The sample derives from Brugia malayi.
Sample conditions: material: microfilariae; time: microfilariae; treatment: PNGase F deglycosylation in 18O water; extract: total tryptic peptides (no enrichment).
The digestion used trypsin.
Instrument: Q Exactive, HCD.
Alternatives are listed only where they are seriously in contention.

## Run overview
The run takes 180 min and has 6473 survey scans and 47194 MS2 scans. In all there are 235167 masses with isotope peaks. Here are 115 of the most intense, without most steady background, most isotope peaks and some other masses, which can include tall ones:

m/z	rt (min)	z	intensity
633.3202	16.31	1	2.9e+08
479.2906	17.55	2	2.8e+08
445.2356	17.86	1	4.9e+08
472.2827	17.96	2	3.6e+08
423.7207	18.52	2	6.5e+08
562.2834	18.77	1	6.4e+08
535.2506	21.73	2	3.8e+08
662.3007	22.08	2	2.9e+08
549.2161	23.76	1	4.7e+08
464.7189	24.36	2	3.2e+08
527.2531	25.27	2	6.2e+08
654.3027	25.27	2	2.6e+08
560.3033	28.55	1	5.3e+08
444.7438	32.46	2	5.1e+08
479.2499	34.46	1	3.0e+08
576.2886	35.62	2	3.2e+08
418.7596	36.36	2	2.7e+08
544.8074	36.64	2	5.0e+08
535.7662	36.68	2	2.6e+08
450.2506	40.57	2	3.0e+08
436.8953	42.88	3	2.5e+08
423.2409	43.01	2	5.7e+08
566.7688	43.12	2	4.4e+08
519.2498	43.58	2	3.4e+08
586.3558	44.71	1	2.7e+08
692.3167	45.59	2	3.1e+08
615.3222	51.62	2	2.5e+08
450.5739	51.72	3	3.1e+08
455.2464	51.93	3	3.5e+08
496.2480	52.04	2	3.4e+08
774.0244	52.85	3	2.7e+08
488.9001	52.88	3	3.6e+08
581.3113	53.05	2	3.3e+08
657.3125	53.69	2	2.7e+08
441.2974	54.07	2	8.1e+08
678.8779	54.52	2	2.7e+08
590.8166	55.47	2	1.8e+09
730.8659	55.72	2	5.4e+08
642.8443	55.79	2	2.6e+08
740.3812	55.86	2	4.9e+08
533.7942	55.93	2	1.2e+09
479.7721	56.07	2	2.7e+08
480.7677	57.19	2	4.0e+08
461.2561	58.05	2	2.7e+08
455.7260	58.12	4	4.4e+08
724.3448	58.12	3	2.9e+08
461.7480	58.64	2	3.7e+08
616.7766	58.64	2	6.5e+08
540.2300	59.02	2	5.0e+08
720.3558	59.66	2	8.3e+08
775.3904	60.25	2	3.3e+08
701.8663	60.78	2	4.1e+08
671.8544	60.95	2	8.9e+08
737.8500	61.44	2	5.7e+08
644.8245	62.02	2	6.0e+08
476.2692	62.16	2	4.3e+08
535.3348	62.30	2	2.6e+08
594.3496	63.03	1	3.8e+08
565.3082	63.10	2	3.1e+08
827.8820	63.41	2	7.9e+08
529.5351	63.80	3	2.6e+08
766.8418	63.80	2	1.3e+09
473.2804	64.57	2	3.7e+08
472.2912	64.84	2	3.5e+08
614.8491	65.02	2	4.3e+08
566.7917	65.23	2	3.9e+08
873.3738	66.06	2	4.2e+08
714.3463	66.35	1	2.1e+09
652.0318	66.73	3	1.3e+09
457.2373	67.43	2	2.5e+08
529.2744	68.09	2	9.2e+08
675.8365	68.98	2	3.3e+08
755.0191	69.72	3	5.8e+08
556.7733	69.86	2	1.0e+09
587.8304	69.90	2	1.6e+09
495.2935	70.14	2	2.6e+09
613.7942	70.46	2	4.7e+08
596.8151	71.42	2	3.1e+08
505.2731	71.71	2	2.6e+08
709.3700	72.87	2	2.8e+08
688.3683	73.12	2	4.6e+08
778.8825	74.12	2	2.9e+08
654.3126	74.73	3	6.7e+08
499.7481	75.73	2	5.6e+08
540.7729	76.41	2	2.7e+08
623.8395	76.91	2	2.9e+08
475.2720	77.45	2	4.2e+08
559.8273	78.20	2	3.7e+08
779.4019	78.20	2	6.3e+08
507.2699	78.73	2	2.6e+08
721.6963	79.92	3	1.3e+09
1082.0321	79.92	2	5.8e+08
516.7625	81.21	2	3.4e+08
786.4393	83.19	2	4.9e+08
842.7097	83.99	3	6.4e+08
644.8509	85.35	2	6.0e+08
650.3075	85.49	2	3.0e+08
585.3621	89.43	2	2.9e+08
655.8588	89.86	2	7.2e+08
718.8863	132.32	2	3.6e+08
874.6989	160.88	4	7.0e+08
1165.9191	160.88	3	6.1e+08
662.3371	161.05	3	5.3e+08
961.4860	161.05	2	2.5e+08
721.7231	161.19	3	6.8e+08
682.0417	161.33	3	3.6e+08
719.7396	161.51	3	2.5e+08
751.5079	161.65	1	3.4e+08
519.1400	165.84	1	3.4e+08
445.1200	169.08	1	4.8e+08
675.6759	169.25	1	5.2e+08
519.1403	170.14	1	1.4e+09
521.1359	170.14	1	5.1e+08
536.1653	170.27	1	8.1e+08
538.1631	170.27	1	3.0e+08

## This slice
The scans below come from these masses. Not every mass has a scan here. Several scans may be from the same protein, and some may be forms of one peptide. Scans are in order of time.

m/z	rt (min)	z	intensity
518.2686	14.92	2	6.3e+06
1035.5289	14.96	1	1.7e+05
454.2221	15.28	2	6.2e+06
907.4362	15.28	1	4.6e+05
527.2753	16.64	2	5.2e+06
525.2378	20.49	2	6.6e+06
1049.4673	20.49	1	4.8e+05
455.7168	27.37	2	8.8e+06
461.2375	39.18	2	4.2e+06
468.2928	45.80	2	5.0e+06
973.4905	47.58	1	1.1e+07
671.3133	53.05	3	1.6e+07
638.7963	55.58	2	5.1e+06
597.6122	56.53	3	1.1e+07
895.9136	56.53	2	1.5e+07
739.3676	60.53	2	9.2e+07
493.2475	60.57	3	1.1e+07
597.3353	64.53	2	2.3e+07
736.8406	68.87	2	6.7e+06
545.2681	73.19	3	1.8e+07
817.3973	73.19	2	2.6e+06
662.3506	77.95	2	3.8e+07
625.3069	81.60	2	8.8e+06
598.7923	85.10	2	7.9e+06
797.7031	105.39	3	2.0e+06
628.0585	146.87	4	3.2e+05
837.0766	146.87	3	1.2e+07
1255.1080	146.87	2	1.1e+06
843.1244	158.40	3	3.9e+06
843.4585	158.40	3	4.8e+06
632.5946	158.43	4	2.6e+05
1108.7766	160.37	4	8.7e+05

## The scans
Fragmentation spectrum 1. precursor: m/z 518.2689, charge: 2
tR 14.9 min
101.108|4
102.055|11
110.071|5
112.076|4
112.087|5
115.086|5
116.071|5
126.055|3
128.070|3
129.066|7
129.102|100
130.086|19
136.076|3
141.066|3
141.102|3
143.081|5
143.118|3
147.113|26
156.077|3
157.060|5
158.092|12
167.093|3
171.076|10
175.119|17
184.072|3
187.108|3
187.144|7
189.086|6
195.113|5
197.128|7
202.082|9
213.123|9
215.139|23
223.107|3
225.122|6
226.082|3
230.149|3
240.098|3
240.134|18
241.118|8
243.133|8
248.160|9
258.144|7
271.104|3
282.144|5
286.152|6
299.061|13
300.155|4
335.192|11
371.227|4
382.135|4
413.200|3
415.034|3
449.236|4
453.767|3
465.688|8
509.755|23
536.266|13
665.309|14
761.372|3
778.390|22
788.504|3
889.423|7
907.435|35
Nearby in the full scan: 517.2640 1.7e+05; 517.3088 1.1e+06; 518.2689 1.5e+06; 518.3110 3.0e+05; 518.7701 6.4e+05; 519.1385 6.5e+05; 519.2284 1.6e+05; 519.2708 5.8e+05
Assignment: KELESNSTK
Certainty: firm, 99%
Protein: BMA-UNC-54 (bma-unc-54.2, A0A0K0JD94)
Annotated peaks:
- 129.102: y1-H2O
- 907.435: y8
- 147.113: y1
- 509.755: precursor-NH3^2
- 778.390: y7
- 130.086: y1-NH3
- 240.134: b2-H2O
- 665.309: y6
- 536.266: y5
- 102.055: Imm-E
- 335.192: y3
- 248.160: y2
- 241.118: b2-NH3
- 889.423: b8
- 258.144: b2
- 225.122: y4^2
- 101.108: a1
- 449.236: y4
- 371.227: b3
- 761.372: y7-NH3
- 230.149: a2

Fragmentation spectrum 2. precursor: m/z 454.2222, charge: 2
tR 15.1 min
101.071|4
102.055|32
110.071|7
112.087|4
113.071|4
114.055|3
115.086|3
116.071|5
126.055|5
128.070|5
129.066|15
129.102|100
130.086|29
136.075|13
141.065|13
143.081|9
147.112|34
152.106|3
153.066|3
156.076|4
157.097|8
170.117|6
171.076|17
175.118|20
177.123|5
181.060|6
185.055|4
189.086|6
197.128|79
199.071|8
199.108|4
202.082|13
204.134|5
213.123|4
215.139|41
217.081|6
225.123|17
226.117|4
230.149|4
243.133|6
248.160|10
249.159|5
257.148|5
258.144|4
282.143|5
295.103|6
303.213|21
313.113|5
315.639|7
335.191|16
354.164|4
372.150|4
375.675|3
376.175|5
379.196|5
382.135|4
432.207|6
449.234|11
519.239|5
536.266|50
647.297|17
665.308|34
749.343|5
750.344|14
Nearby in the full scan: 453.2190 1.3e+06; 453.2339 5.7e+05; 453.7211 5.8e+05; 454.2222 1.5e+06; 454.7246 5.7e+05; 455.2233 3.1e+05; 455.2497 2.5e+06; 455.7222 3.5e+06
Relative to scan 1, the neutral mass is about 128.09 Da lighter. Shared peaks include scan 1's y1, y2, y3, y4, y4^2, y5 and y6. Moved by the same mass: that scan's b3 to 243.133 (b2 here).
Assignment: ELESNSTK
Certainty: firm, 99%
Protein: BMA-UNC-54 (bma-unc-54.2, A0A0K0JD94)
Annotated peaks:
- 129.102: y1-H2O
- 536.266: y5
- 215.139: a2
- 665.308: y6
- 147.112: y1
- 102.055: a1
- 130.086: y1-NH3
- 225.123: y4^2
- 647.297: y6-H2O
- 335.191: y3
- 449.234: y4
- 248.160: y2
- 432.207: y4-NH3
- 243.133: b2
- 519.239: y5-NH3
- 354.164: b3-H2O
- 230.149: y2-H2O

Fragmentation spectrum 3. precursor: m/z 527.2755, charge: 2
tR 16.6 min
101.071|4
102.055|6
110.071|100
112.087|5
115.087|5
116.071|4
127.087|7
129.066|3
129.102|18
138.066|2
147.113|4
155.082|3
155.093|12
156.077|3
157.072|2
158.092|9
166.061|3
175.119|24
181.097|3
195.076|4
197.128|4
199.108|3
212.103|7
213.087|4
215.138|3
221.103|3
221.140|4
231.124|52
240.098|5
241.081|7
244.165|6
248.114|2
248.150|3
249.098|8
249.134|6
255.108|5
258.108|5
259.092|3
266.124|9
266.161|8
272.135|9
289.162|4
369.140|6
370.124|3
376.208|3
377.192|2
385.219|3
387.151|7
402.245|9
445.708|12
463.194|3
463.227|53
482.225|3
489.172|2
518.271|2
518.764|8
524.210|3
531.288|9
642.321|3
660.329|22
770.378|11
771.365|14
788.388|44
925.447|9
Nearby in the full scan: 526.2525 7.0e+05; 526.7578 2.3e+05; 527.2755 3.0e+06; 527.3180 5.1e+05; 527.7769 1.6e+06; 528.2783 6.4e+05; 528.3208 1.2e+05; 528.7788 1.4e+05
Assignment: KHQEEINR
Certainty: firm, 99%
Protein: BMA-UNC-54 (bma-unc-54.2, A0A0K0JD94)
Annotated peaks:
- 110.071: Imm-H
- 463.227: y7^2
- 788.388: y6
- 175.119: y1
- 660.329: y5
- 771.365: y6-NH3
- 770.378: y6-H2O
- 266.124: internal HQ
- 925.447: y7
- 272.135: y2-NH3
- 158.092: y1-NH3
- 531.288: y4
- 402.245: y3
- 518.764: precursor-NH3^2
- 266.161: b2
- 241.081: internal EE-H2O
- 387.151: internal QEE
- 249.134: b2-NH3
- 102.055: Imm-E
- 369.140: internal QEE-H2O
- 240.098: internal QE-H2O
- 112.087: Imm-R-NH3
- 258.108: internal QE
- 289.162: y2
- 101.071: Imm-Q
- 642.321: y5-H2O
- 259.092: internal EE
- 376.208: b3-H2O
- 385.219: y3-NH3
- 524.210: internal HQEE
- 248.150: b2-H2O
- 377.192: b3-NH3
- 518.271: precursor-H2O^2

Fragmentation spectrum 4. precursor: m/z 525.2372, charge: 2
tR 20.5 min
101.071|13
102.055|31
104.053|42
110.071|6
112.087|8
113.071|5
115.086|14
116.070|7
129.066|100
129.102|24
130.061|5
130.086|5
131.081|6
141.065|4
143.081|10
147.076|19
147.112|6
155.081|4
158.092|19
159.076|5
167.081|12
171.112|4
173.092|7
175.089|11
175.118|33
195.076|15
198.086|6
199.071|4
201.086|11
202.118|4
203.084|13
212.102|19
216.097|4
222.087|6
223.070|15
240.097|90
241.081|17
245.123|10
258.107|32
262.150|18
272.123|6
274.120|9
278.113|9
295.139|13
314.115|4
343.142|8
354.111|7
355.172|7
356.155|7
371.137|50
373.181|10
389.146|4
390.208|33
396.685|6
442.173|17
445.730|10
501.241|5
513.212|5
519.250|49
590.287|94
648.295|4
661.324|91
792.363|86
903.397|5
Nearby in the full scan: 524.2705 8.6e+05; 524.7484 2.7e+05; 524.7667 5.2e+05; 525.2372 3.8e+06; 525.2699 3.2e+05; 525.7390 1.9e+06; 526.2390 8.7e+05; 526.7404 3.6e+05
Assignment: EQMAAEQSR
Certainty: firm, 99%
Protein: BMA-UNC-54 (bma-unc-54.2, A0A0K0JD94)
Annotated peaks:
- 590.287: y5
- 661.324: y6
- 240.097: b2-H2O
- 792.363: y7
- 371.137: b3-H2O
- 519.250: y4
- 104.053: Imm-M
- 390.208: y3
- 175.118: y1
- 258.107: b2
- 102.055: a1
- 158.092: y1-NH3
- 262.150: y2
- 442.173: b4-H2O
- 241.081: b2-NH3
- 115.086: internal AA-CO
- 203.084: internal MA
- 101.071: Imm-Q
- 201.086: internal AE
- 175.089: internal MA-CO
- 373.181: y3-NH3
- 143.081: internal AA
- 245.123: y2-NH3
- 274.120: internal MAA
- 112.087: Imm-R-NH3
- 173.092: internal AE-CO
- 198.086: internal QS-H2O
- 272.123: internal AAE
- 396.685: y7^2
- 501.241: y4-H2O
- 903.397: y8-NH3
- 513.212: b5-H2O
- 389.146: b3
- 216.097: internal QS

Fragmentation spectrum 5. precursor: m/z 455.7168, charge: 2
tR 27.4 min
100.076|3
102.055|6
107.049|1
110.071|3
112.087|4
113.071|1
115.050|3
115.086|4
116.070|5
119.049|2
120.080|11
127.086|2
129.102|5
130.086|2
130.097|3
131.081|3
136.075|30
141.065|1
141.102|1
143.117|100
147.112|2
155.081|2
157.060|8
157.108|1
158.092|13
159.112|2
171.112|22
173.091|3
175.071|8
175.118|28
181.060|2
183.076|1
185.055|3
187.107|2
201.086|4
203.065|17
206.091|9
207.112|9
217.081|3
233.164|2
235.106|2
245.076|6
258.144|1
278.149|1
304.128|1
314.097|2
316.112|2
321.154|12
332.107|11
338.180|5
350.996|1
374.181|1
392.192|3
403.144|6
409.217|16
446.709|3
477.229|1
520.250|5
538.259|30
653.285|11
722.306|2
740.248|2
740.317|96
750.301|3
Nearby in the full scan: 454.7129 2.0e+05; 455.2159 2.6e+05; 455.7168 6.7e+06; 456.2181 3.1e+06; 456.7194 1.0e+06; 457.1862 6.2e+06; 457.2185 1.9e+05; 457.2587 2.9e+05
Assignment: AVSDEAYR
Certainty: firm, 99%
Protein: BMA-UNC-54 (bma-unc-54.2, A0A0K0JD94)
Annotated peaks:
- 143.117: a2
- 740.317: y6
- 136.075: Imm-Y
- 538.259: y4
- 175.118: y1
- 171.112: b2
- 203.065: internal SD
- 409.217: y3
- 158.092: y1-NH3
- 321.154: y2-NH3
- 653.285: y5
- 332.107: internal SDE
- 207.112: internal AY-CO
- 175.071: internal SD-CO
- 102.055: Imm-E
- 403.144: internal SDEA
- 245.076: internal DE
- 520.250: y4-H2O
- 338.180: y2
- 201.086: internal EA
- 112.087: Imm-R-NH3
- 392.192: y3-NH3
- 185.055: internal SD-H2O
- 446.709: precursor-H2O^2
- 217.081: internal DE-CO
- 173.091: internal EA-CO
- 316.112: internal DEA
- 235.106: internal AY
- 722.306: y6-H2O
- 159.112: internal VS-CO
- 187.107: internal VS
- 314.097: internal SDE-H2O
- 157.108: y1-H2O
- 183.076: internal EA-H2O
- 258.144: b3

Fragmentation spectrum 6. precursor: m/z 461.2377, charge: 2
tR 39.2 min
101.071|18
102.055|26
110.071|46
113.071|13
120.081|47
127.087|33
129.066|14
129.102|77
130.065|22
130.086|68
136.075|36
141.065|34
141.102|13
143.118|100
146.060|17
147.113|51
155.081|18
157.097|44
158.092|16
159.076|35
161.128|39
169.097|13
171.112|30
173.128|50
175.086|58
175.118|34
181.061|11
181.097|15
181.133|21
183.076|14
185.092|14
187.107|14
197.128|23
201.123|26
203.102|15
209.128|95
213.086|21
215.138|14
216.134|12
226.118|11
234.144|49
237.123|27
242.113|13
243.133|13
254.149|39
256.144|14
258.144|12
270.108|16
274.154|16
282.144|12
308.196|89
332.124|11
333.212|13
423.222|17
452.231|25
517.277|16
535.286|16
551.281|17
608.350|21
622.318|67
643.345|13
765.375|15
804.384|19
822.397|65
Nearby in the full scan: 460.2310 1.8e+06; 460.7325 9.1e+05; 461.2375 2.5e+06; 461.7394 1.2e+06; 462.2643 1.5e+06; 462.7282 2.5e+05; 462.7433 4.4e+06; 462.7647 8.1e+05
Assignment: VGTEW(+15.99)VSK
Certainty: good, 90%
Protein: BMA-UNC-54 (bma-unc-54.2, A0A0K0JD94)
Annotated peaks:
- 129.102: a2
- 130.086: y1-NH3
- 822.397: y7
- 147.113: y1
- 234.144: y2
- 157.097: b2
- 102.055: Imm-E
- 452.231: precursor-H2O^2
- 804.384: y7-H2O
- 517.277: y4-H2O
- 535.286: y4
- 765.375: y6
- 333.212: y3
- 216.134: y2-H2O
- 258.144: b3

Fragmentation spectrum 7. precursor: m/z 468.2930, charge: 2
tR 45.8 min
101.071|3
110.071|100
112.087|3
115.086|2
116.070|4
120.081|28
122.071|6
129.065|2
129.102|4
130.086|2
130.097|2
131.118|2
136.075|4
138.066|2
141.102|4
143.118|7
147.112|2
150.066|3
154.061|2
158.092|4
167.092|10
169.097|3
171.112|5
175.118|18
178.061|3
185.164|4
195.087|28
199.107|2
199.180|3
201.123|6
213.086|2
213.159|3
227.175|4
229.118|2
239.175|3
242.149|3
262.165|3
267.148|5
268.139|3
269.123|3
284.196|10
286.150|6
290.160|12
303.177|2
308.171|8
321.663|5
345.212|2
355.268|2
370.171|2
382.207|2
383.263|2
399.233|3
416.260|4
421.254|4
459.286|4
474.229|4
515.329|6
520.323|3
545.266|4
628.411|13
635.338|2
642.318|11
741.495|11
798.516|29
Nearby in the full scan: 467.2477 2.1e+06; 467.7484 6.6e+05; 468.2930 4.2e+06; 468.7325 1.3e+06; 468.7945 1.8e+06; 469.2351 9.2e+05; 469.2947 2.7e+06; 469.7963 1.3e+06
Assignment: HGLLVLQR
Certainty: firm, 99%
Protein: BMA-UNC-54 (bma-unc-54.2, A0A0K0JD94)
Annotated peaks:
- 110.071: Imm-H
- 798.516: y7
- 195.087: b2
- 175.118: y1
- 628.411: y5
- 290.160: b3-H2O
- 741.495: y6
- 284.196: internal GLL
- 167.092: a2
- 308.171: b3
- 143.118: internal GL-CO
- 515.329: y4
- 286.150: y2-NH3
- 171.112: internal GL
- 416.260: y3
- 185.164: internal LV-CO
- 227.175: internal LL
- 158.092: y1-NH3
- 459.286: precursor-H2O^2
- 421.254: b4
- 112.087: Imm-R-NH3
- 101.071: Imm-Q
- 213.159: internal LV
- 199.180: internal LL-CO
- 242.149: internal LQ
- 520.323: b5
- 399.233: y3-NH3
- 303.177: y2
- 383.263: internal GLLV

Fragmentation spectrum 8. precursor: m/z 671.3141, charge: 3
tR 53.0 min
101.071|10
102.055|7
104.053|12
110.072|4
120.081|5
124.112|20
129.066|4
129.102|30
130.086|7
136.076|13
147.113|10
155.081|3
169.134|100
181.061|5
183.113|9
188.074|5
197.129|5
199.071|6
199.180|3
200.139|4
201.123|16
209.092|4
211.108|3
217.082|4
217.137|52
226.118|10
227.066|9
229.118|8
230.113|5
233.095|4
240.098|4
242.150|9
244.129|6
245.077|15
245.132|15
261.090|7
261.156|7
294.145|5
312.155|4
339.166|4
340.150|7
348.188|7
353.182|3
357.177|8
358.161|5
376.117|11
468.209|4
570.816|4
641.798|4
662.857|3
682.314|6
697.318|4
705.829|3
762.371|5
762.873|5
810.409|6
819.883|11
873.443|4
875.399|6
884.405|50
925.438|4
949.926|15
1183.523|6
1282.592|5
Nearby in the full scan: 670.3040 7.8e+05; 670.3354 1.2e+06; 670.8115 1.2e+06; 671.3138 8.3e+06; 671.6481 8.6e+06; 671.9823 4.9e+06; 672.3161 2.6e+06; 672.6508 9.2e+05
Assignment: LMEDLQVEEDKGNYSNK
Certainty: firm, 99%
Protein: BMA-UNC-54 (bma-unc-54.2, A0A0K0JD94)
Annotated peaks:
- 217.137: a2
- 884.405: y15^2
- 129.102: y1-H2O
- 949.926: y16^2
- 245.132: b2
- 136.076: Imm-Y
- 104.053: Imm-M
- 376.117: internal MED
- 819.883: y14^2
- 147.113: y1
- 101.071: Imm-Q
- 357.177: internal DLQ
- 340.150: internal EDL-H2O
- 130.086: y1-NH3
- 102.055: Imm-E
- 348.188: y3
- 261.156: y2
- 682.314: y6
- 1183.523: y10
- 875.399: y15-H2O^2
- 244.129: y2-NH3
- 810.409: y7
- 1282.592: y11
- 762.873: y13^2 13C
- 358.161: internal EDL
- 762.371: y13^2
- 697.318: y12-NH3^2
- 641.798: y11^2
- 925.438: y8
- 705.829: y12^2

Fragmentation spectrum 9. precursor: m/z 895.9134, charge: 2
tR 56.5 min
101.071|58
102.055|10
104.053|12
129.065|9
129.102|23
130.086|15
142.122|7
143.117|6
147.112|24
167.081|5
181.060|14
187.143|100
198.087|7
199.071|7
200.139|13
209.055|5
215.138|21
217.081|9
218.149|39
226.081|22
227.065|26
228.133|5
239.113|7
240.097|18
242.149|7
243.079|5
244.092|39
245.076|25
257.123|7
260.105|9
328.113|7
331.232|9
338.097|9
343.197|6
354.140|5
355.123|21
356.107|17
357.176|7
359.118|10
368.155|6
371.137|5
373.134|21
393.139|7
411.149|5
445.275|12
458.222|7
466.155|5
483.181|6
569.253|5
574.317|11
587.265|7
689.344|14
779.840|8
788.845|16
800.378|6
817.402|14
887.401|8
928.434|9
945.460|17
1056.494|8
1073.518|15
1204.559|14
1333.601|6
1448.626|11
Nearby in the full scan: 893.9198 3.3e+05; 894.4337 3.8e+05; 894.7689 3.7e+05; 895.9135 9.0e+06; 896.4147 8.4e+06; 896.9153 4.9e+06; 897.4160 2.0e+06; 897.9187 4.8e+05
Assignment: TLQDEMQQQDENIAK
Certainty: firm, 99%
Protein: BMA-UNC-54 (bma-unc-54.2, A0A0K0JD94)
Annotated peaks:
- 187.143: a2
- 101.071: Imm-Q
- 244.092: internal QD
- 218.149: y2
- 227.065: internal DE-H2O
- 245.076: internal DE
- 147.112: y1
- 129.102: y1-H2O
- 355.123: internal QDE-H2O
- 215.138: b2
- 373.134: internal QDE
- 945.460: y8
- 788.845: y13^2
- 130.086: y1-NH3
- 1073.518: y9
- 689.344: y6
- 817.402: y7
- 1204.559: y10
- 200.139: y2-H2O
- 445.275: y4
- 104.053: Imm-M
- 574.317: y5
- 1448.626: y12
- 102.055: Imm-E
- 359.118: internal DEN
- 928.434: y8-NH3
- 217.081: internal DE-CO
- 260.105: internal MQ
- 331.232: y3
- 779.840: y13-H2O^2
- 1056.494: y9-NH3
- 887.401: precursor-NH3^2
- 257.123: internal QQ
- 587.265: b5
- 458.222: b4
- 357.176: internal LQD
- 242.149: internal LQ
- 1333.601: y11
- 800.378: y7-NH3
- 343.197: b3
- 569.253: b5-H2O
- 228.133: internal NI

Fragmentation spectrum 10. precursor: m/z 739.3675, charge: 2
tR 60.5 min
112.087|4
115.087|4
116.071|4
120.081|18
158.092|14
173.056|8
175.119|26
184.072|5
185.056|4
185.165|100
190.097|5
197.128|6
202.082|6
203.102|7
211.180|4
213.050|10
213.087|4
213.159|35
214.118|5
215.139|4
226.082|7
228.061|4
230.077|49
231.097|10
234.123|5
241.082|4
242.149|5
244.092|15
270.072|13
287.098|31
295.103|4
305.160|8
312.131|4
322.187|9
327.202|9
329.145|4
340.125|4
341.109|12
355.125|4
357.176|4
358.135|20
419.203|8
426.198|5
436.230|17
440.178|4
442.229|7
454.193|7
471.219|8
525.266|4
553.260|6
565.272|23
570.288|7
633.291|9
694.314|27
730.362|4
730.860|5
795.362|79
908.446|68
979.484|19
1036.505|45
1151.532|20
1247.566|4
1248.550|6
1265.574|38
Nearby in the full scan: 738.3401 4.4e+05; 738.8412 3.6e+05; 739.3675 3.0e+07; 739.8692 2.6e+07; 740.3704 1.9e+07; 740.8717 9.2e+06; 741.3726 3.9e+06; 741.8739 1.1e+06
Assignment: LVNDGALTEENFR
Certainty: firm, 99%
Protein: BMA-UNC-54 (bma-unc-54.2, A0A0K0JD94)
Annotated peaks:
- 185.165: a2
- 795.362: y6
- 908.446: y7
- 230.077: internal ND
- 1036.505: y9
- 1265.574: y11
- 213.159: b2
- 287.098: internal NDG
- 694.314: y5
- 175.119: y1
- 565.272: y4
- 358.135: internal NDGA
- 1151.532: y10
- 979.484: y8
- 120.081: Imm-F
- 436.230: y3
- 244.092: internal EN
- 158.092: y1-NH3
- 231.097: internal TE
- 322.187: y2
- 327.202: b3
- 633.291: y11^2
- 419.203: y3-NH3
- 173.056: internal DG
- 305.160: y2-NH3
- 226.082: internal EN-H2O
- 442.229: b4
- 570.288: b6
- 203.102: internal TE-CO
- 1248.550: y11-NH3
- 553.260: b6-NH3
- 202.082: internal ND-CO
- 197.128: internal LT-H2O
- 214.118: internal VN
- 730.860: precursor-NH3^2
- 242.149: internal GAL
- 112.087: Imm-R-NH3
- 329.145: internal VND
- 215.139: internal LT
- 213.087: internal TE-H2O
- 357.176: internal DGAL
- 1247.566: y11-H2O
- 730.362: precursor-H2O^2

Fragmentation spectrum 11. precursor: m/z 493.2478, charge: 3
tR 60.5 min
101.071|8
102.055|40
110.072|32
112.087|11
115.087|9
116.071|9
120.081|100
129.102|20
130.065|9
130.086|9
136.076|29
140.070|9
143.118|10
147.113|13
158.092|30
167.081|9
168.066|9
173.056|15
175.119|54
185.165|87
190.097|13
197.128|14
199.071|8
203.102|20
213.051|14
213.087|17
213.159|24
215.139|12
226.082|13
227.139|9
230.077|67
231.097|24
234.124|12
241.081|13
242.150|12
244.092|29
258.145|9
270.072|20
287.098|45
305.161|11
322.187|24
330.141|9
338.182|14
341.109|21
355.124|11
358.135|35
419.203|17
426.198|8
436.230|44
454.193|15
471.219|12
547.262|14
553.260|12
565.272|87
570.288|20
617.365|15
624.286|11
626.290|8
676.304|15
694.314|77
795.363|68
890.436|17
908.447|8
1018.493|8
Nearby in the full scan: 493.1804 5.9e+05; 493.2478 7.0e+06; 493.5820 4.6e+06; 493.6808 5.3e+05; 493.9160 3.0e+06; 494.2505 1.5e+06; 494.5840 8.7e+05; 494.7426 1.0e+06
Same neutral mass as scan 10, in a different charge state and at about the same time. Recurring here: that scan's b6, y1, y2, y3, y4, y5, y6 and y7.
Assignment: LVNDGALTEENFR
Certainty: firm, 99%
Protein: BMA-UNC-54 (bma-unc-54.2, A0A0K0JD94)
Annotated peaks:
- 120.081: Imm-F
- 185.165: a2
- 565.272: y4
- 694.314: y5
- 795.363: y6
- 230.077: internal ND
- 175.119: y1
- 287.098: internal NDG
- 436.230: y3
- 102.055: Imm-E
- 358.135: internal NDGA
- 158.092: y1-NH3
- 244.092: internal EN
- 322.187: y2
- 213.159: b2
- 231.097: internal TE
- 203.102: internal TE-CO
- 570.288: b6
- 419.203: y3-NH3
- 890.436: y7-H2O
- 213.087: internal TE-H2O
- 676.304: y5-H2O
- 173.056: internal DG
- 547.262: y4-H2O
- 197.128: internal LT-H2O
- 226.082: internal EN-H2O
- 215.139: internal LT
- 242.150: internal GAL
- 553.260: b6-NH3
- 112.087: Imm-R-NH3
- 305.161: y2-NH3
- 624.286: y11-H2O^2
- 908.447: y7
- 1018.493: y9-H2O

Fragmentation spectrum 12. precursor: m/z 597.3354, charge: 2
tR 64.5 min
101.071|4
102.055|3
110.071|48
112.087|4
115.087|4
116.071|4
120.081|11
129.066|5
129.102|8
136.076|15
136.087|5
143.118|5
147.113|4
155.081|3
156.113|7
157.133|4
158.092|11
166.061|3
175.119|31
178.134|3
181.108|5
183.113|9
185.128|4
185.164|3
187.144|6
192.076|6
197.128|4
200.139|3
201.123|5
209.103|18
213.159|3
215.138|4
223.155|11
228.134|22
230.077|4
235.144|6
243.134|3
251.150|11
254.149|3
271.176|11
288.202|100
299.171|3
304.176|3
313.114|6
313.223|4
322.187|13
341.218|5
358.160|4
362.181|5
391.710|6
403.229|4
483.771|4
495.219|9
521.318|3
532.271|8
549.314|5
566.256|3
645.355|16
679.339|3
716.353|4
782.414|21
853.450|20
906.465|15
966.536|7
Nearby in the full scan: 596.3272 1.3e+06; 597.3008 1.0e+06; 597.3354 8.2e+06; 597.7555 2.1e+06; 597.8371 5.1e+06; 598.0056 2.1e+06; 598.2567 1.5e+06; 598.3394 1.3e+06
Assignment: AGVLAHLEDLR
Certainty: firm, 99%
Protein: BMA-UNC-54 (bma-unc-54.2, A0A0K0JD94)
Annotated peaks:
- 288.202: y2
- 110.071: Imm-H
- 175.119: y1
- 228.134: b3
- 782.414: y6
- 853.450: y7
- 209.103: internal AH
- 645.355: y5
- 906.465: b9
- 322.187: internal LAH
- 251.150: internal HL
- 271.176: y2-NH3
- 158.092: y1-NH3
- 223.155: internal HL-CO
- 495.219: internal HLED
- 532.271: y4
- 966.536: y8
- 391.710: y6^2
- 181.108: internal AH-CO
- 549.314: b6
- 129.066: b2
- 341.218: b4
- 157.133: internal LA-CO
- 215.138: internal LE-CO
- 403.229: y3
- 313.223: a4
- 185.128: internal LA
- 101.071: a2
- 358.160: internal LED
- 483.771: y8^2
- 112.087: Imm-R-NH3
- 185.164: internal VL-CO
- 200.139: a3
- 243.134: internal LE
- 213.159: internal VL
- 102.055: Imm-E
- 521.318: a6

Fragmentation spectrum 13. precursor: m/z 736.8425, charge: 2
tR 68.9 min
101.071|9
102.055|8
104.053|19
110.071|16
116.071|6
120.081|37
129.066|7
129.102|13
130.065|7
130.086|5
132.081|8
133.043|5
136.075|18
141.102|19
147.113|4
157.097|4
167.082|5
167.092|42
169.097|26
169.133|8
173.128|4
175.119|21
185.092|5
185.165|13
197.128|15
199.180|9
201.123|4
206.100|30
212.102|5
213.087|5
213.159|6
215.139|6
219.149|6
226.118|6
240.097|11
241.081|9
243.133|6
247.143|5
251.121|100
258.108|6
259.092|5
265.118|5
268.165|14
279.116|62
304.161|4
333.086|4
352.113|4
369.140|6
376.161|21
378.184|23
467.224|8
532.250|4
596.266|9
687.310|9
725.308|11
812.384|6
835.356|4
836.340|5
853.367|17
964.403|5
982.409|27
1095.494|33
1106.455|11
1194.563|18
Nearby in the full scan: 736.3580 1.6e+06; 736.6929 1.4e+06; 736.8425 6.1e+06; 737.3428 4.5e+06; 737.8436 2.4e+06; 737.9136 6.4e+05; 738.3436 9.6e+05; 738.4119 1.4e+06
Assignment: MFVLEQEEYER
Certainty: firm, 99%
Protein: BMA-UNC-54 (bma-unc-54.2, A0A0K0JD94)
Annotated peaks:
- 251.121: a2
- 279.116: b2
- 120.081: Imm-F
- 1095.494: y8
- 982.409: y7
- 378.184: b3
- 175.119: y1
- 104.053: Imm-M
- 136.075: Imm-Y
- 1194.563: y9
- 853.367: y6
- 185.165: internal VL-CO
- 725.308: y5
- 240.097: internal EQ-H2O
- 596.266: y4
- 101.071: Imm-Q
- 241.081: internal EE-H2O
- 467.224: y3
- 102.055: Imm-E
- 213.159: internal VL
- 258.108: internal EQ
- 219.149: internal FV-CO
- 215.139: internal LE-CO
- 243.133: internal LE
- 836.340: y6-NH3
- 259.092: internal EE
- 247.143: internal FV
- 964.403: y7-H2O
- 835.356: y6-H2O
- 304.161: y2

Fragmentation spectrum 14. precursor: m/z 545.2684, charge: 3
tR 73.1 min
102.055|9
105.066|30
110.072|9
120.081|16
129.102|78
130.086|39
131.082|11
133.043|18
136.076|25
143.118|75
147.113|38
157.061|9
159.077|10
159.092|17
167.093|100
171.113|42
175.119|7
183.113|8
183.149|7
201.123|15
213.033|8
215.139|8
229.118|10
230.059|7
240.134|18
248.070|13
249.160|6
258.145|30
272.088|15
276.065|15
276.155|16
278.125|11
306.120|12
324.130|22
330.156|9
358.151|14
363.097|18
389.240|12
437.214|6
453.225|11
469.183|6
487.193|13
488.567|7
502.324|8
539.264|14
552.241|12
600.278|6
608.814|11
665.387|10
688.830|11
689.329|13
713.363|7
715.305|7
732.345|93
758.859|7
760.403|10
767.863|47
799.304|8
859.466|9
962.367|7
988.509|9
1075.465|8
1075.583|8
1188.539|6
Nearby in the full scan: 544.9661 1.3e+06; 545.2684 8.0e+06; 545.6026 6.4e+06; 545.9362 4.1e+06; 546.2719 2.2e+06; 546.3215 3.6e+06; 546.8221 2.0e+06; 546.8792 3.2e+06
Assignment: VASC(+57.02)DIEH(+57.02)YLLEK
Certainty: good, 90%
Protein: BMA-UNC-54 (bma-unc-54.2, A0A0K0JD94)
Annotated peaks:
- 732.345: y11^2
- 129.102: y1-H2O
- 143.118: a2
- 767.863: y12^2
- 171.113: b2
- 130.086: y1-NH3
- 147.113: y1
- 258.145: b3
- 136.076: Imm-Y
- 324.130: internal EH(+57.02)
- 363.097: internal SC(+57.02)D
- 133.043: Imm-C(cam)
- 240.134: b3-H2O
- 276.155: y2
- 201.123: internal DI-CO
- 276.065: internal C(+57.02)D
- 539.264: precursor-H2O^3
- 358.151: internal H(+57.02)Y
- 689.329: y10^2 13C
- 487.193: internal EH(+57.02)Y
- 248.070: internal SC(+57.02)
- 306.120: internal EH(+57.02)-H2O
- 389.240: y3
- 552.241: internal DIEH(+57.02)
- 131.082: internal AS-CO
- 608.814: y9^2
- 688.830: y10^2
- 665.387: y5
- 229.118: internal DI
- 159.077: internal AS
- 330.156: internal H(+57.02)Y-CO
- 110.072: Imm-H
- 988.509: y7
- 102.055: Imm-E
- 859.466: y6
- 502.324: y4
- 758.859: y12-H2O^2
- 230.059: internal SC(+57.02)-H2O
- 488.567: y11^3
- 437.214: internal IEH(+57.02)
- 600.278: internal IEH(+57.02)Y
- 469.183: internal EH(+57.02)Y-H2O

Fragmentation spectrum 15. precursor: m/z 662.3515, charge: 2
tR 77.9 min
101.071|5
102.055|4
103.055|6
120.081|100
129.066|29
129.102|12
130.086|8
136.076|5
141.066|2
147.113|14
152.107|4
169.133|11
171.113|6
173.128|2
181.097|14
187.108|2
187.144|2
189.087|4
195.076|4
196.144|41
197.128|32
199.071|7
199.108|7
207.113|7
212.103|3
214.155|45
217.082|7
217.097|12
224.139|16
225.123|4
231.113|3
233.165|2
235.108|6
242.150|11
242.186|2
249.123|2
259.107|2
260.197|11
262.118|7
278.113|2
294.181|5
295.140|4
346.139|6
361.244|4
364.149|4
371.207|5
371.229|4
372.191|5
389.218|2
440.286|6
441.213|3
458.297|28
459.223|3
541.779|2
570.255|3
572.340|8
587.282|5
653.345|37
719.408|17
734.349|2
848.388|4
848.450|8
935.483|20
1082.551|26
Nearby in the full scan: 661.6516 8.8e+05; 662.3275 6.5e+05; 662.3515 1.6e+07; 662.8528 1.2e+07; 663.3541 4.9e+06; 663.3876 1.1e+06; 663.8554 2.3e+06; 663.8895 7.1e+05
Assignment: QIFSEFNPTLK
Certainty: firm, 99%
Protein: BMA-UNC-54 (bma-unc-54.2, A0A0K0JD94)
Annotated peaks:
- 120.081: Imm-F
- 214.155: a2
- 653.345: precursor-H2O^2
- 458.297: y4
- 1082.551: y9
- 935.483: y8
- 719.408: y6
- 224.139: b2-H2O
- 181.097: internal PT-H2O
- 147.113: y1
- 217.097: internal FS-H2O
- 129.102: y1-H2O
- 242.150: b2
- 260.197: y2
- 130.086: y1-NH3
- 848.450: y7
- 572.340: y5
- 262.118: internal FN
- 207.113: internal FS-CO
- 199.108: internal PT
- 217.082: internal SE
- 199.071: internal SE-H2O
- 171.113: internal PT-CO
- 440.286: y4-H2O
- 346.139: internal FSE-H2O
- 235.108: internal FS
- 371.207: b3-H2O
- 101.071: a1
- 587.282: b5-H2O
- 372.191: b3-NH3
- 225.123: b2-NH3
- 361.244: y3
- 189.087: internal SE-CO
- 848.388: b7-H2O
- 364.149: internal FSE
- 102.055: Imm-E
- 212.103: internal NP
- 459.223: b4-NH3
- 389.218: b3
- 541.779: y9^2
- 734.349: b6-H2O
- 242.186: y2-H2O

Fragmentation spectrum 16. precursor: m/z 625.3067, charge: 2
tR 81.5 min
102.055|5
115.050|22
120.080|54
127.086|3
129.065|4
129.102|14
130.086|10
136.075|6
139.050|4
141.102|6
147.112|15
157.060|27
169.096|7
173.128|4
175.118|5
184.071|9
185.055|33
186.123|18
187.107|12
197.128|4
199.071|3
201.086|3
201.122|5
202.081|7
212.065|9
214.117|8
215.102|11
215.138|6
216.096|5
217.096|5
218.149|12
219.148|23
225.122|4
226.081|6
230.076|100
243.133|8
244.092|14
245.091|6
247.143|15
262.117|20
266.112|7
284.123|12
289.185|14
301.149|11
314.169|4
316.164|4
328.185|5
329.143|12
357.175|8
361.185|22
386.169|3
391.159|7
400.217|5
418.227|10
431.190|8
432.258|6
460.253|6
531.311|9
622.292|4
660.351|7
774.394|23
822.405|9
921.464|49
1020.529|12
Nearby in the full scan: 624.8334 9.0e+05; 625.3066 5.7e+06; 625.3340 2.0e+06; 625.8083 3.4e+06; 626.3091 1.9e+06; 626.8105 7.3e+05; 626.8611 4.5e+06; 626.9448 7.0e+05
Assignment: NN(+0.98)VFNELEAAK
Certainty: tentative, 50%
Other contenders: N(+0.98)NVFNELEAAK [tentative, 45%]
The doubt is over which residue is modified.
Protein: BMA-UNC-54 (bma-unc-54.2, A0A0K0JD94)
Annotated peaks (best match):
- 230.076: b2
- 120.080: Imm-F
- 921.464: y8
- 219.148: internal VF-CO
- 774.394: y7
- 361.185: internal VFN
- 262.117: internal FN
- 147.112: y1
- 247.143: internal VF
- 244.092: internal NE
- 289.185: y3
- 129.102: y1-H2O
- 218.149: y2
- 187.107: internal N(+0.98)V-CO
- 329.143: b3
- 1020.529: y9
- 215.102: internal N(+0.98)V
- 301.149: a3
- 418.227: y4
- 130.086: y1-NH3
- 212.065: b2-H2O
- 531.311: y5
- 357.175: internal NEL
- 243.133: internal EL
- 391.159: internal FNE
- 660.351: y6
- 202.081: a2
- 215.138: internal EL-CO
- 226.081: internal NE-H2O
- 102.055: Imm-E
- 216.096: internal NE-CO
- 400.217: y4-H2O
- 201.122: y2-NH3
- 225.122: internal EL-H2O
- 314.169: internal LEA
- 201.086: internal EA

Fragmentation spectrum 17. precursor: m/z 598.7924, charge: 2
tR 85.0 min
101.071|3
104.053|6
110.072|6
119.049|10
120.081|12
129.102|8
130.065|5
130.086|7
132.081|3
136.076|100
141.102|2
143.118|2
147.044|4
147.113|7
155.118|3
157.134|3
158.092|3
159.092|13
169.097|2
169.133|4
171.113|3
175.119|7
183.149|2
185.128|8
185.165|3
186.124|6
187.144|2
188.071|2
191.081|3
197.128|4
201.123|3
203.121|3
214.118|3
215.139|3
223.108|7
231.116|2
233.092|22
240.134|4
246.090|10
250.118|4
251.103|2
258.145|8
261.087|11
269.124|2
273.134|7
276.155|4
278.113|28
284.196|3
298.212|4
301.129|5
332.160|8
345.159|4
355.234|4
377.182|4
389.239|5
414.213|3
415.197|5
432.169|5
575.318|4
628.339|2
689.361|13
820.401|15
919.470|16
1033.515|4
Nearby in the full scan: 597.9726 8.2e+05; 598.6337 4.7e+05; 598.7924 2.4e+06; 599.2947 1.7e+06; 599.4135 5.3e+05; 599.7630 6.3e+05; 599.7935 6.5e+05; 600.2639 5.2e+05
Assignment: YNVMNWLEK
Certainty: firm, 99%
Protein: BMA-UNC-54 (bma-unc-54.2, A0A0K0JD94)
Annotated peaks:
- 136.076: Imm-Y
- 278.113: b2
- 919.470: y7
- 820.401: y6
- 689.361: y5
- 159.092: Imm-W
- 261.087: b2-NH3
- 246.090: internal MN
- 258.145: y2-H2O
- 129.102: y1-H2O
- 147.113: y1
- 130.086: y1-NH3
- 273.134: internal NW-CO
- 186.124: internal NV-CO
- 104.053: Imm-M
- 389.239: y3
- 301.129: internal NW
- 432.169: internal MNW
- 250.118: a2
- 377.182: b3
- 276.155: y2
- 345.159: internal NVM
- 1033.515: y8
- 575.318: y4
- 203.121: internal VM-CO
- 414.213: internal NWL
- 214.118: internal NV
- 231.116: internal VM

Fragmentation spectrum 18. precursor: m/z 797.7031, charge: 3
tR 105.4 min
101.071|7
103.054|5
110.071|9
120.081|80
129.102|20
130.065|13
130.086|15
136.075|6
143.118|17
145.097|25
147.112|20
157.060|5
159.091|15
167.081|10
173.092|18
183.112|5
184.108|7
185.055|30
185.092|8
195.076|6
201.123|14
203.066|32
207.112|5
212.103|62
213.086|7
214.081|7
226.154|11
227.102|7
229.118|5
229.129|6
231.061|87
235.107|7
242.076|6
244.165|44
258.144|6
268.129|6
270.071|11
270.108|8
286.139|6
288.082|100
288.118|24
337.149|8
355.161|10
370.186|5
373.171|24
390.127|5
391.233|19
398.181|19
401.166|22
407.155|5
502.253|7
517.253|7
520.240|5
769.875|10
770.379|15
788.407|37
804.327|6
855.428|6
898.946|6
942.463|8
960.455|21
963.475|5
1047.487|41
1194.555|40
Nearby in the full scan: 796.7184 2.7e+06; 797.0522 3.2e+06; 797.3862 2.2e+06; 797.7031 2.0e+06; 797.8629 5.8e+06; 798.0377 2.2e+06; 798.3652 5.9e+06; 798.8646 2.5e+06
Assignment: EEHQLTDEAFDILNFSPEEK
Certainty: tentative, 60%
Protein: BMA-UNC-54 (bma-unc-54.2, A0A0K0JD94), if the peptide is right
Annotated peaks:
- 120.081: Imm-F
- 129.102: y1-H2O
- 147.112: y1
- 130.086: y1-NH3
- 770.379: y13^2 13C
- 769.875: y13^2
- 110.071: Imm-H
- 101.071: Imm-Q
- 502.253: y4
- 258.144: y2-H2O
- 286.139: y5-H2O^2
- 963.475: y8

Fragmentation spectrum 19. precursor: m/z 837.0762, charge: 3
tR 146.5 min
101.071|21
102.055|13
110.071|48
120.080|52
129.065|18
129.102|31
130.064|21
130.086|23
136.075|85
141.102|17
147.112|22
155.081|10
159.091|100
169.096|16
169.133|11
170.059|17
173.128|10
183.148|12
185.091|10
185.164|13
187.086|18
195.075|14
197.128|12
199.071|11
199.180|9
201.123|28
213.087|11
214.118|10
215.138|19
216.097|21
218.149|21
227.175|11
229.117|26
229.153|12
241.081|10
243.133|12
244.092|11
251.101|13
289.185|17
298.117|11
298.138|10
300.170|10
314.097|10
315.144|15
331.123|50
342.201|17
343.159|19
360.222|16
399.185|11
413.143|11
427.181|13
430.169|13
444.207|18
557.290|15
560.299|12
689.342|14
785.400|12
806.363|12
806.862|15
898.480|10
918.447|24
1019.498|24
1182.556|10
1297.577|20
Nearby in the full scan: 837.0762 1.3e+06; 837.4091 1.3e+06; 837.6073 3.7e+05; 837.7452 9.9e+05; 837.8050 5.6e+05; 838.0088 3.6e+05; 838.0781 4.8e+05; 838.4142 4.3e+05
Assignment: TNDLLVEIWQDYTTQEEAAAAK
Certainty: firm, 99%
Protein: BMA-UNC-54 (bma-unc-54.2, A0A0K0JD94)
Annotated peaks:
- 159.091: Imm-W
- 136.075: Imm-Y
- 331.123: b3
- 129.102: y1-H2O
- 201.123: y2-NH3
- 229.117: internal DL
- 918.447: y9
- 1019.498: y10
- 130.086: y1-NH3
- 147.112: y1
- 216.097: b2
- 101.071: Imm-Q
- 218.149: y2
- 1297.577: y12
- 215.138: internal EI-CO
- 343.159: internal NDL
- 444.207: b4
- 342.201: internal DLL
- 289.185: y3
- 360.222: y4
- 315.144: internal WQ
- 806.862: y14^2 13C
- 557.290: b5
- 689.342: y7
- 430.169: internal WQD
- 102.055: Imm-E
- 427.181: b4-NH3
- 243.133: internal EI
- 785.400: b7
- 560.299: y6
- 806.363: y14^2
- 227.175: internal LL
- 199.071: b2-NH3
- 244.092: internal QD
- 1182.556: y11
- 300.170: internal IW
- 314.097: b3-NH3
- 898.480: b8
- 214.118: internal AAA
- 199.180: internal LL-CO

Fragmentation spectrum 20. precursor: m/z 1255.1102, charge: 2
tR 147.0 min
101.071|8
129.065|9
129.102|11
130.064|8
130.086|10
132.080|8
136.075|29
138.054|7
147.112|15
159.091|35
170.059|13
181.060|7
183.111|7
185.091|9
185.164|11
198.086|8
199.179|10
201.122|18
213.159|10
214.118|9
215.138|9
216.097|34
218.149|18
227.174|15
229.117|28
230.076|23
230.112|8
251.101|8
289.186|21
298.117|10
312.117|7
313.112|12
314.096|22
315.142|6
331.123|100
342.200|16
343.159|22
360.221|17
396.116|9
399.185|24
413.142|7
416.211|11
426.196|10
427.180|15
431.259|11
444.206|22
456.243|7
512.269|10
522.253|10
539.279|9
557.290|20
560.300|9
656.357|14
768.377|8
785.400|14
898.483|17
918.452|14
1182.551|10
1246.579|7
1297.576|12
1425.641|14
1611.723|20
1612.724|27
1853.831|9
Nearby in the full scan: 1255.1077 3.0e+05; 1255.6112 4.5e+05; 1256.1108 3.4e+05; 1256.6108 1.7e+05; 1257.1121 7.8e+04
The same neutral mass as scan 19, in a different charge state and at about the same time. Shared peaks include that scan's y1, y2, y3, y4, y6, y9, y11 and y12.
Assignment: TNDLLVEIWQDYTTQEEAAAAK
Certainty: firm, 99%
Protein: BMA-UNC-54 (bma-unc-54.2, A0A0K0JD94)
Annotated peaks:
- 331.123: b3
- 159.091: Imm-W
- 216.097: b2
- 136.075: Imm-Y
- 229.117: internal DL
- 1612.724: y14 13C
- 230.076: internal ND
- 343.159: internal NDL
- 444.206: b4
- 314.096: b3-NH3
- 289.186: y3
- 1611.723: y14
- 557.290: b5
- 201.122: y2-NH3
- 218.149: y2
- 360.221: y4
- 898.483: b8
- 342.200: internal DLL
- 147.112: y1
- 227.174: internal LL
- 427.180: b4-NH3
- 1425.641: y13
- 656.357: b6
- 785.400: b7
- 918.452: y9
- 1297.576: y12
- 313.112: b3-H2O
- 431.259: y5
- 129.102: y1-H2O
- 185.164: internal LV-CO
- 416.211: a4
- 199.179: internal LL-CO
- 213.159: internal LV
- 130.086: y1-NH3
- 1182.551: y11
- 426.196: b4-H2O
- 539.279: b5-H2O
- 1853.831: y16
- 560.300: y6
- 214.118: internal AAA
- 230.112: internal TQ
- 101.071: Imm-Q
- 198.086: b2-H2O
- 768.377: b7-NH3
- 456.243: internal NDLL
- 1246.579: precursor-NH3^2
- 315.142: internal WQ

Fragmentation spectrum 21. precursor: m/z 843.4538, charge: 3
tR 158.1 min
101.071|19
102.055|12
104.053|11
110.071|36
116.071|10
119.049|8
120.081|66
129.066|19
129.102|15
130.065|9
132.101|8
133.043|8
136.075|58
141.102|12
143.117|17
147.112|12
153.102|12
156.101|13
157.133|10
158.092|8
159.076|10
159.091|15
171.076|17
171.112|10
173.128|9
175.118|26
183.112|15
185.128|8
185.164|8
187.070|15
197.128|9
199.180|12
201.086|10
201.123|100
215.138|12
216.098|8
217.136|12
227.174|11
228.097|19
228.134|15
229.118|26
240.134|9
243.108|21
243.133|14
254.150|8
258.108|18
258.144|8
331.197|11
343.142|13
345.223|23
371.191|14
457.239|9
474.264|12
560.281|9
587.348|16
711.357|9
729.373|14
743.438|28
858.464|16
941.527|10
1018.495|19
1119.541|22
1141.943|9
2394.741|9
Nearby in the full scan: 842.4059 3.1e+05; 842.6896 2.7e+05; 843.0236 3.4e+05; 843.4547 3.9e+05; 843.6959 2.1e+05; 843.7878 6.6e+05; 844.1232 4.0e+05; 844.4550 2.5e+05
Assignment: TSGLLDAALVLNQLTC(+57.02)N(+0.98)GVLEGIR
Certainty: good, 90%
Protein: BMA-UNC-54 (bma-unc-54.2, A0A0K0JD94)
Annotated peaks:
- 743.438: y7
- 175.118: y1
- 345.223: y3
- 1119.541: y10
- 101.071: Imm-Q
- 228.097: b3-H2O
- 1018.495: y9
- 258.108: internal DAA
- 171.076: b2-H2O
- 587.348: y5
- 858.464: y8
- 371.191: internal LDAA
- 729.373: b8
- 102.055: Imm-E
- 474.264: y4
- 941.527: b10
- 711.357: b8-H2O
- 240.134: internal SGL-H2O
- 457.239: y4-NH3
- 158.092: y1-NH3
- 258.144: internal SGL
- 133.043: Imm-C(cam)

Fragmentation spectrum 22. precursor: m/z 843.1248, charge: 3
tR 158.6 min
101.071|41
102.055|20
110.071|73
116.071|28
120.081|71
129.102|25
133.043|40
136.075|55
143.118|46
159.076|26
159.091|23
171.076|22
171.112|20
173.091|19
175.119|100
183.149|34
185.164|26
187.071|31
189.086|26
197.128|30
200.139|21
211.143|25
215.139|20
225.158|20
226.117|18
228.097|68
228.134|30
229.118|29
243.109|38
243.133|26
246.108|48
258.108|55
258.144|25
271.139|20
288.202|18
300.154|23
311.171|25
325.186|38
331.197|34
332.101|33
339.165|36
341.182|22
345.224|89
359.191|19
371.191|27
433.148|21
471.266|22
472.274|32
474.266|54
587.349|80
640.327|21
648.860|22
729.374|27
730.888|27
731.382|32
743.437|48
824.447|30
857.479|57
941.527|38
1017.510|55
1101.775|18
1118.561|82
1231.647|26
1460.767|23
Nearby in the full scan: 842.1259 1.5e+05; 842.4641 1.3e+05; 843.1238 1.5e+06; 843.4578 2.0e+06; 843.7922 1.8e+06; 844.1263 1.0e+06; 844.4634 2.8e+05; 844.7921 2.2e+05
Compared with scan 21, the neutral mass is about 0.99 Da lighter. Recurring here: scan 21's b8, b10, y1, y3, y4, y5 and y7. Moved by the same mass: that scan's y8 to 857.479, y9 to 1017.510, y10 to 1118.561.
Assignment: TSGLLDAALVLNQLTC(+57.02)NGVLEGIR
Certainty: firm, 99%
Protein: BMA-UNC-54 (bma-unc-54.2, A0A0K0JD94)
Annotated peaks:
- 175.119: y1
- 345.224: y3
- 1118.561: y10
- 587.349: y5
- 228.097: b3-H2O
- 857.479: y8
- 1017.510: y9
- 258.108: internal DAA
- 474.266: y4
- 246.108: b3
- 743.437: y7
- 143.118: internal GL-CO
- 101.071: Imm-Q
- 133.043: Imm-C(cam)
- 941.527: b10
- 243.109: internal NQ
- 331.197: a4
- 332.101: internal C(+57.02)NG
- 472.274: b5
- 187.071: internal DA
- 197.128: internal LT-H2O
- 824.447: b9-H2O
- 228.134: internal LN
- 229.118: internal LD
- 729.374: b8
- 371.191: internal LDAA
- 1231.647: y11
- 243.133: internal LE
- 159.076: internal DA-CO
- 189.086: b2
- 258.144: internal SGL
- 300.154: internal LDA
- 171.076: b2-H2O
- 341.182: b4-H2O
- 433.148: internal TC(+57.02)NG
- 640.327: b7-H2O
- 200.139: internal LN-CO
- 102.055: Imm-E
- 271.139: internal NGV
- 215.139: internal LT
- 171.112: internal GL
- 359.191: b4
- 288.202: y2

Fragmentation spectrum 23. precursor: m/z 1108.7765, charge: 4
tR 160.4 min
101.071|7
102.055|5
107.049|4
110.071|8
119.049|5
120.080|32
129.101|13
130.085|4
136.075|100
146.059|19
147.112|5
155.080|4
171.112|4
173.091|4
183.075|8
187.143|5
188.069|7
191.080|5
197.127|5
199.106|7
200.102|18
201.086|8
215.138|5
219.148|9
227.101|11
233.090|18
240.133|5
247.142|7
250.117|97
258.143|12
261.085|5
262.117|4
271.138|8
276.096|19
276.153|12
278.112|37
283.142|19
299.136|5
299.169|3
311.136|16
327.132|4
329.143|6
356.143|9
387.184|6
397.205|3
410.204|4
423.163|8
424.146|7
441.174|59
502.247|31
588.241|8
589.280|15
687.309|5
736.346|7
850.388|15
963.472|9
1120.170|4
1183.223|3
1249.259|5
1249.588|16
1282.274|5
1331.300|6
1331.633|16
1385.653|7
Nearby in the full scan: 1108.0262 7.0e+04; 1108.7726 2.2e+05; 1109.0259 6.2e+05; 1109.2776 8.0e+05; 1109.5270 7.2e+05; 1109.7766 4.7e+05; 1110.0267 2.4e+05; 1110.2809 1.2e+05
Assignment: NYYFVAQAELTIDGVNDKEEHQLTDEAFDILNFSPEEK
Certainty: good, 90%
Protein: BMA-UNC-54 (bma-unc-54.2, A0A0K0JD94)
Annotated peaks:
- 136.075: Imm-Y
- 250.117: a2
- 441.174: b3
- 278.112: b2
- 120.080: Imm-F
- 502.247: y4
- 283.142: internal YF-CO
- 200.102: internal AQ
- 1249.588: y33^3 13C
- 1331.633: y35^3 13C
- 311.136: internal YF
- 589.280: y5
- 850.388: y7
- 129.101: y1-H2O
- 276.153: y2
- 258.143: y2-H2O
- 227.101: internal PE
- 219.148: internal FV-CO
- 963.472: y8
- 356.143: internal PEE
- 588.241: b4
- 183.075: internal AE-H2O
- 201.086: internal AE
- 110.071: Imm-H
- 423.163: b3-H2O
- 271.138: internal AQA
- 247.142: internal FV
- 101.071: Imm-Q
- 1385.653: y36^3
- 199.106: internal PE-CO
- 736.346: y6
- 424.146: b3-NH3
- 1331.300: y35^3
- 329.143: internal QAE
- 387.184: y3-H2O
- 187.143: internal LT-CO
- 261.085: b2-NH3
- 687.309: b5
- 215.138: internal LT
- 1249.259: y33^3
- 299.136: internal YY-CO
- 102.055: Imm-E
- 147.112: y1
- 1282.274: y34^3
- 197.127: internal LT-H2O
- 171.112: internal VA
- 130.085: y1-NH3
- 410.204: internal YFV
- 262.117: internal NF
- 327.132: internal YY
- 173.091: internal AE-CO
- 299.169: internal VAQ

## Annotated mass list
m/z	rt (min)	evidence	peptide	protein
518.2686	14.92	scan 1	KELESNSTK	bma-unc-54.2
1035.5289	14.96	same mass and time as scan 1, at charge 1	KELESNSTK	bma-unc-54.2
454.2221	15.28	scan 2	ELESNSTK	bma-unc-54.2
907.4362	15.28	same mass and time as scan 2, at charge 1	ELESNSTK	bma-unc-54.2
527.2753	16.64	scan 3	KHQEEINR	bma-unc-54.2
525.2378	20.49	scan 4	EQMAAEQSR	bma-unc-54.2
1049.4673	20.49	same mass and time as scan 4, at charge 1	EQMAAEQSR	bma-unc-54.2
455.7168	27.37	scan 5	AVSDEAYR	bma-unc-54.2
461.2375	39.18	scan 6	VGTEW(+15.99)VSK	bma-unc-54.2
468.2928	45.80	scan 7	HGLLVLQR	bma-unc-54.2
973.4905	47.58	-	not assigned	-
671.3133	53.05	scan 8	LMEDLQVEEDKGNYSNK	bma-unc-54.2
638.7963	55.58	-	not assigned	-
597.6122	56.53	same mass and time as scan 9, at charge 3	TLQDEMQQQDENIAK	bma-unc-54.2
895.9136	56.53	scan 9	TLQDEMQQQDENIAK	bma-unc-54.2
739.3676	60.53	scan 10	LVNDGALTEENFR	bma-unc-54.2
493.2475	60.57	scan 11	LVNDGALTEENFR	bma-unc-54.2
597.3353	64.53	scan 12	AGVLAHLEDLR	bma-unc-54.2
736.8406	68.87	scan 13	MFVLEQEEYER	bma-unc-54.2
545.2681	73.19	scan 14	VASC(+57.02)DIEH(+57.02)YLLEK	bma-unc-54.2
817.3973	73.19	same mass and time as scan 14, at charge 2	VASC(+57.02)DIEH(+57.02)YLLEK	bma-unc-54.2
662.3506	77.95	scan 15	QIFSEFNPTLK	bma-unc-54.2
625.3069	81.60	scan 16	NN(+0.98)VFNELEAAK (site uncertain)	bma-unc-54.2
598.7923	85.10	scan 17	YNVMNWLEK	bma-unc-54.2
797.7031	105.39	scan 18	EEHQLTDEAFDILNFSPEEK (uncertain)	bma-unc-54.2, if the peptide is right
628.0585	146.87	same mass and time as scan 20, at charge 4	TNDLLVEIWQDYTTQEEAAAAK	bma-unc-54.2
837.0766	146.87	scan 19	TNDLLVEIWQDYTTQEEAAAAK	bma-unc-54.2
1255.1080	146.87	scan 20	TNDLLVEIWQDYTTQEEAAAAK	bma-unc-54.2
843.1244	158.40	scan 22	TSGLLDAALVLNQLTC(+57.02)NGVLEGIR	bma-unc-54.2
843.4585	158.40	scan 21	TSGLLDAALVLNQLTC(+57.02)N(+0.98)GVLEGIR	bma-unc-54.2
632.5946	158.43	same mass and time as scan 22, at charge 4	TSGLLDAALVLNQLTC(+57.02)NGVLEGIR	bma-unc-54.2
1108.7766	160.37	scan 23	NYYFVAQAELTIDGVNDKEEHQLTDEAFDILNFSPEEK	bma-unc-54.2

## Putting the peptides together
- Scans 1, 2, 3, 4, 5, 6, 7, 8, 9, 10, 11, 12, 13, 14, 15, 16, 17, 19, 20, 21, 22 and 23: 19 peptides of BMA-UNC-54 (bma-unc-54.2, A0A0K0JD94). These scans cover residues 22-30, 157-164, 256-268, 286-296, 307-344, 404-411, 492-502, 588-596, 614-635, 685-708, 752-764, 774-784, 816-823, 878-886, 892-902, 984-998, 1004-1011 and 1013-1029 of its 1957 residues. Scan 18 may belong here too.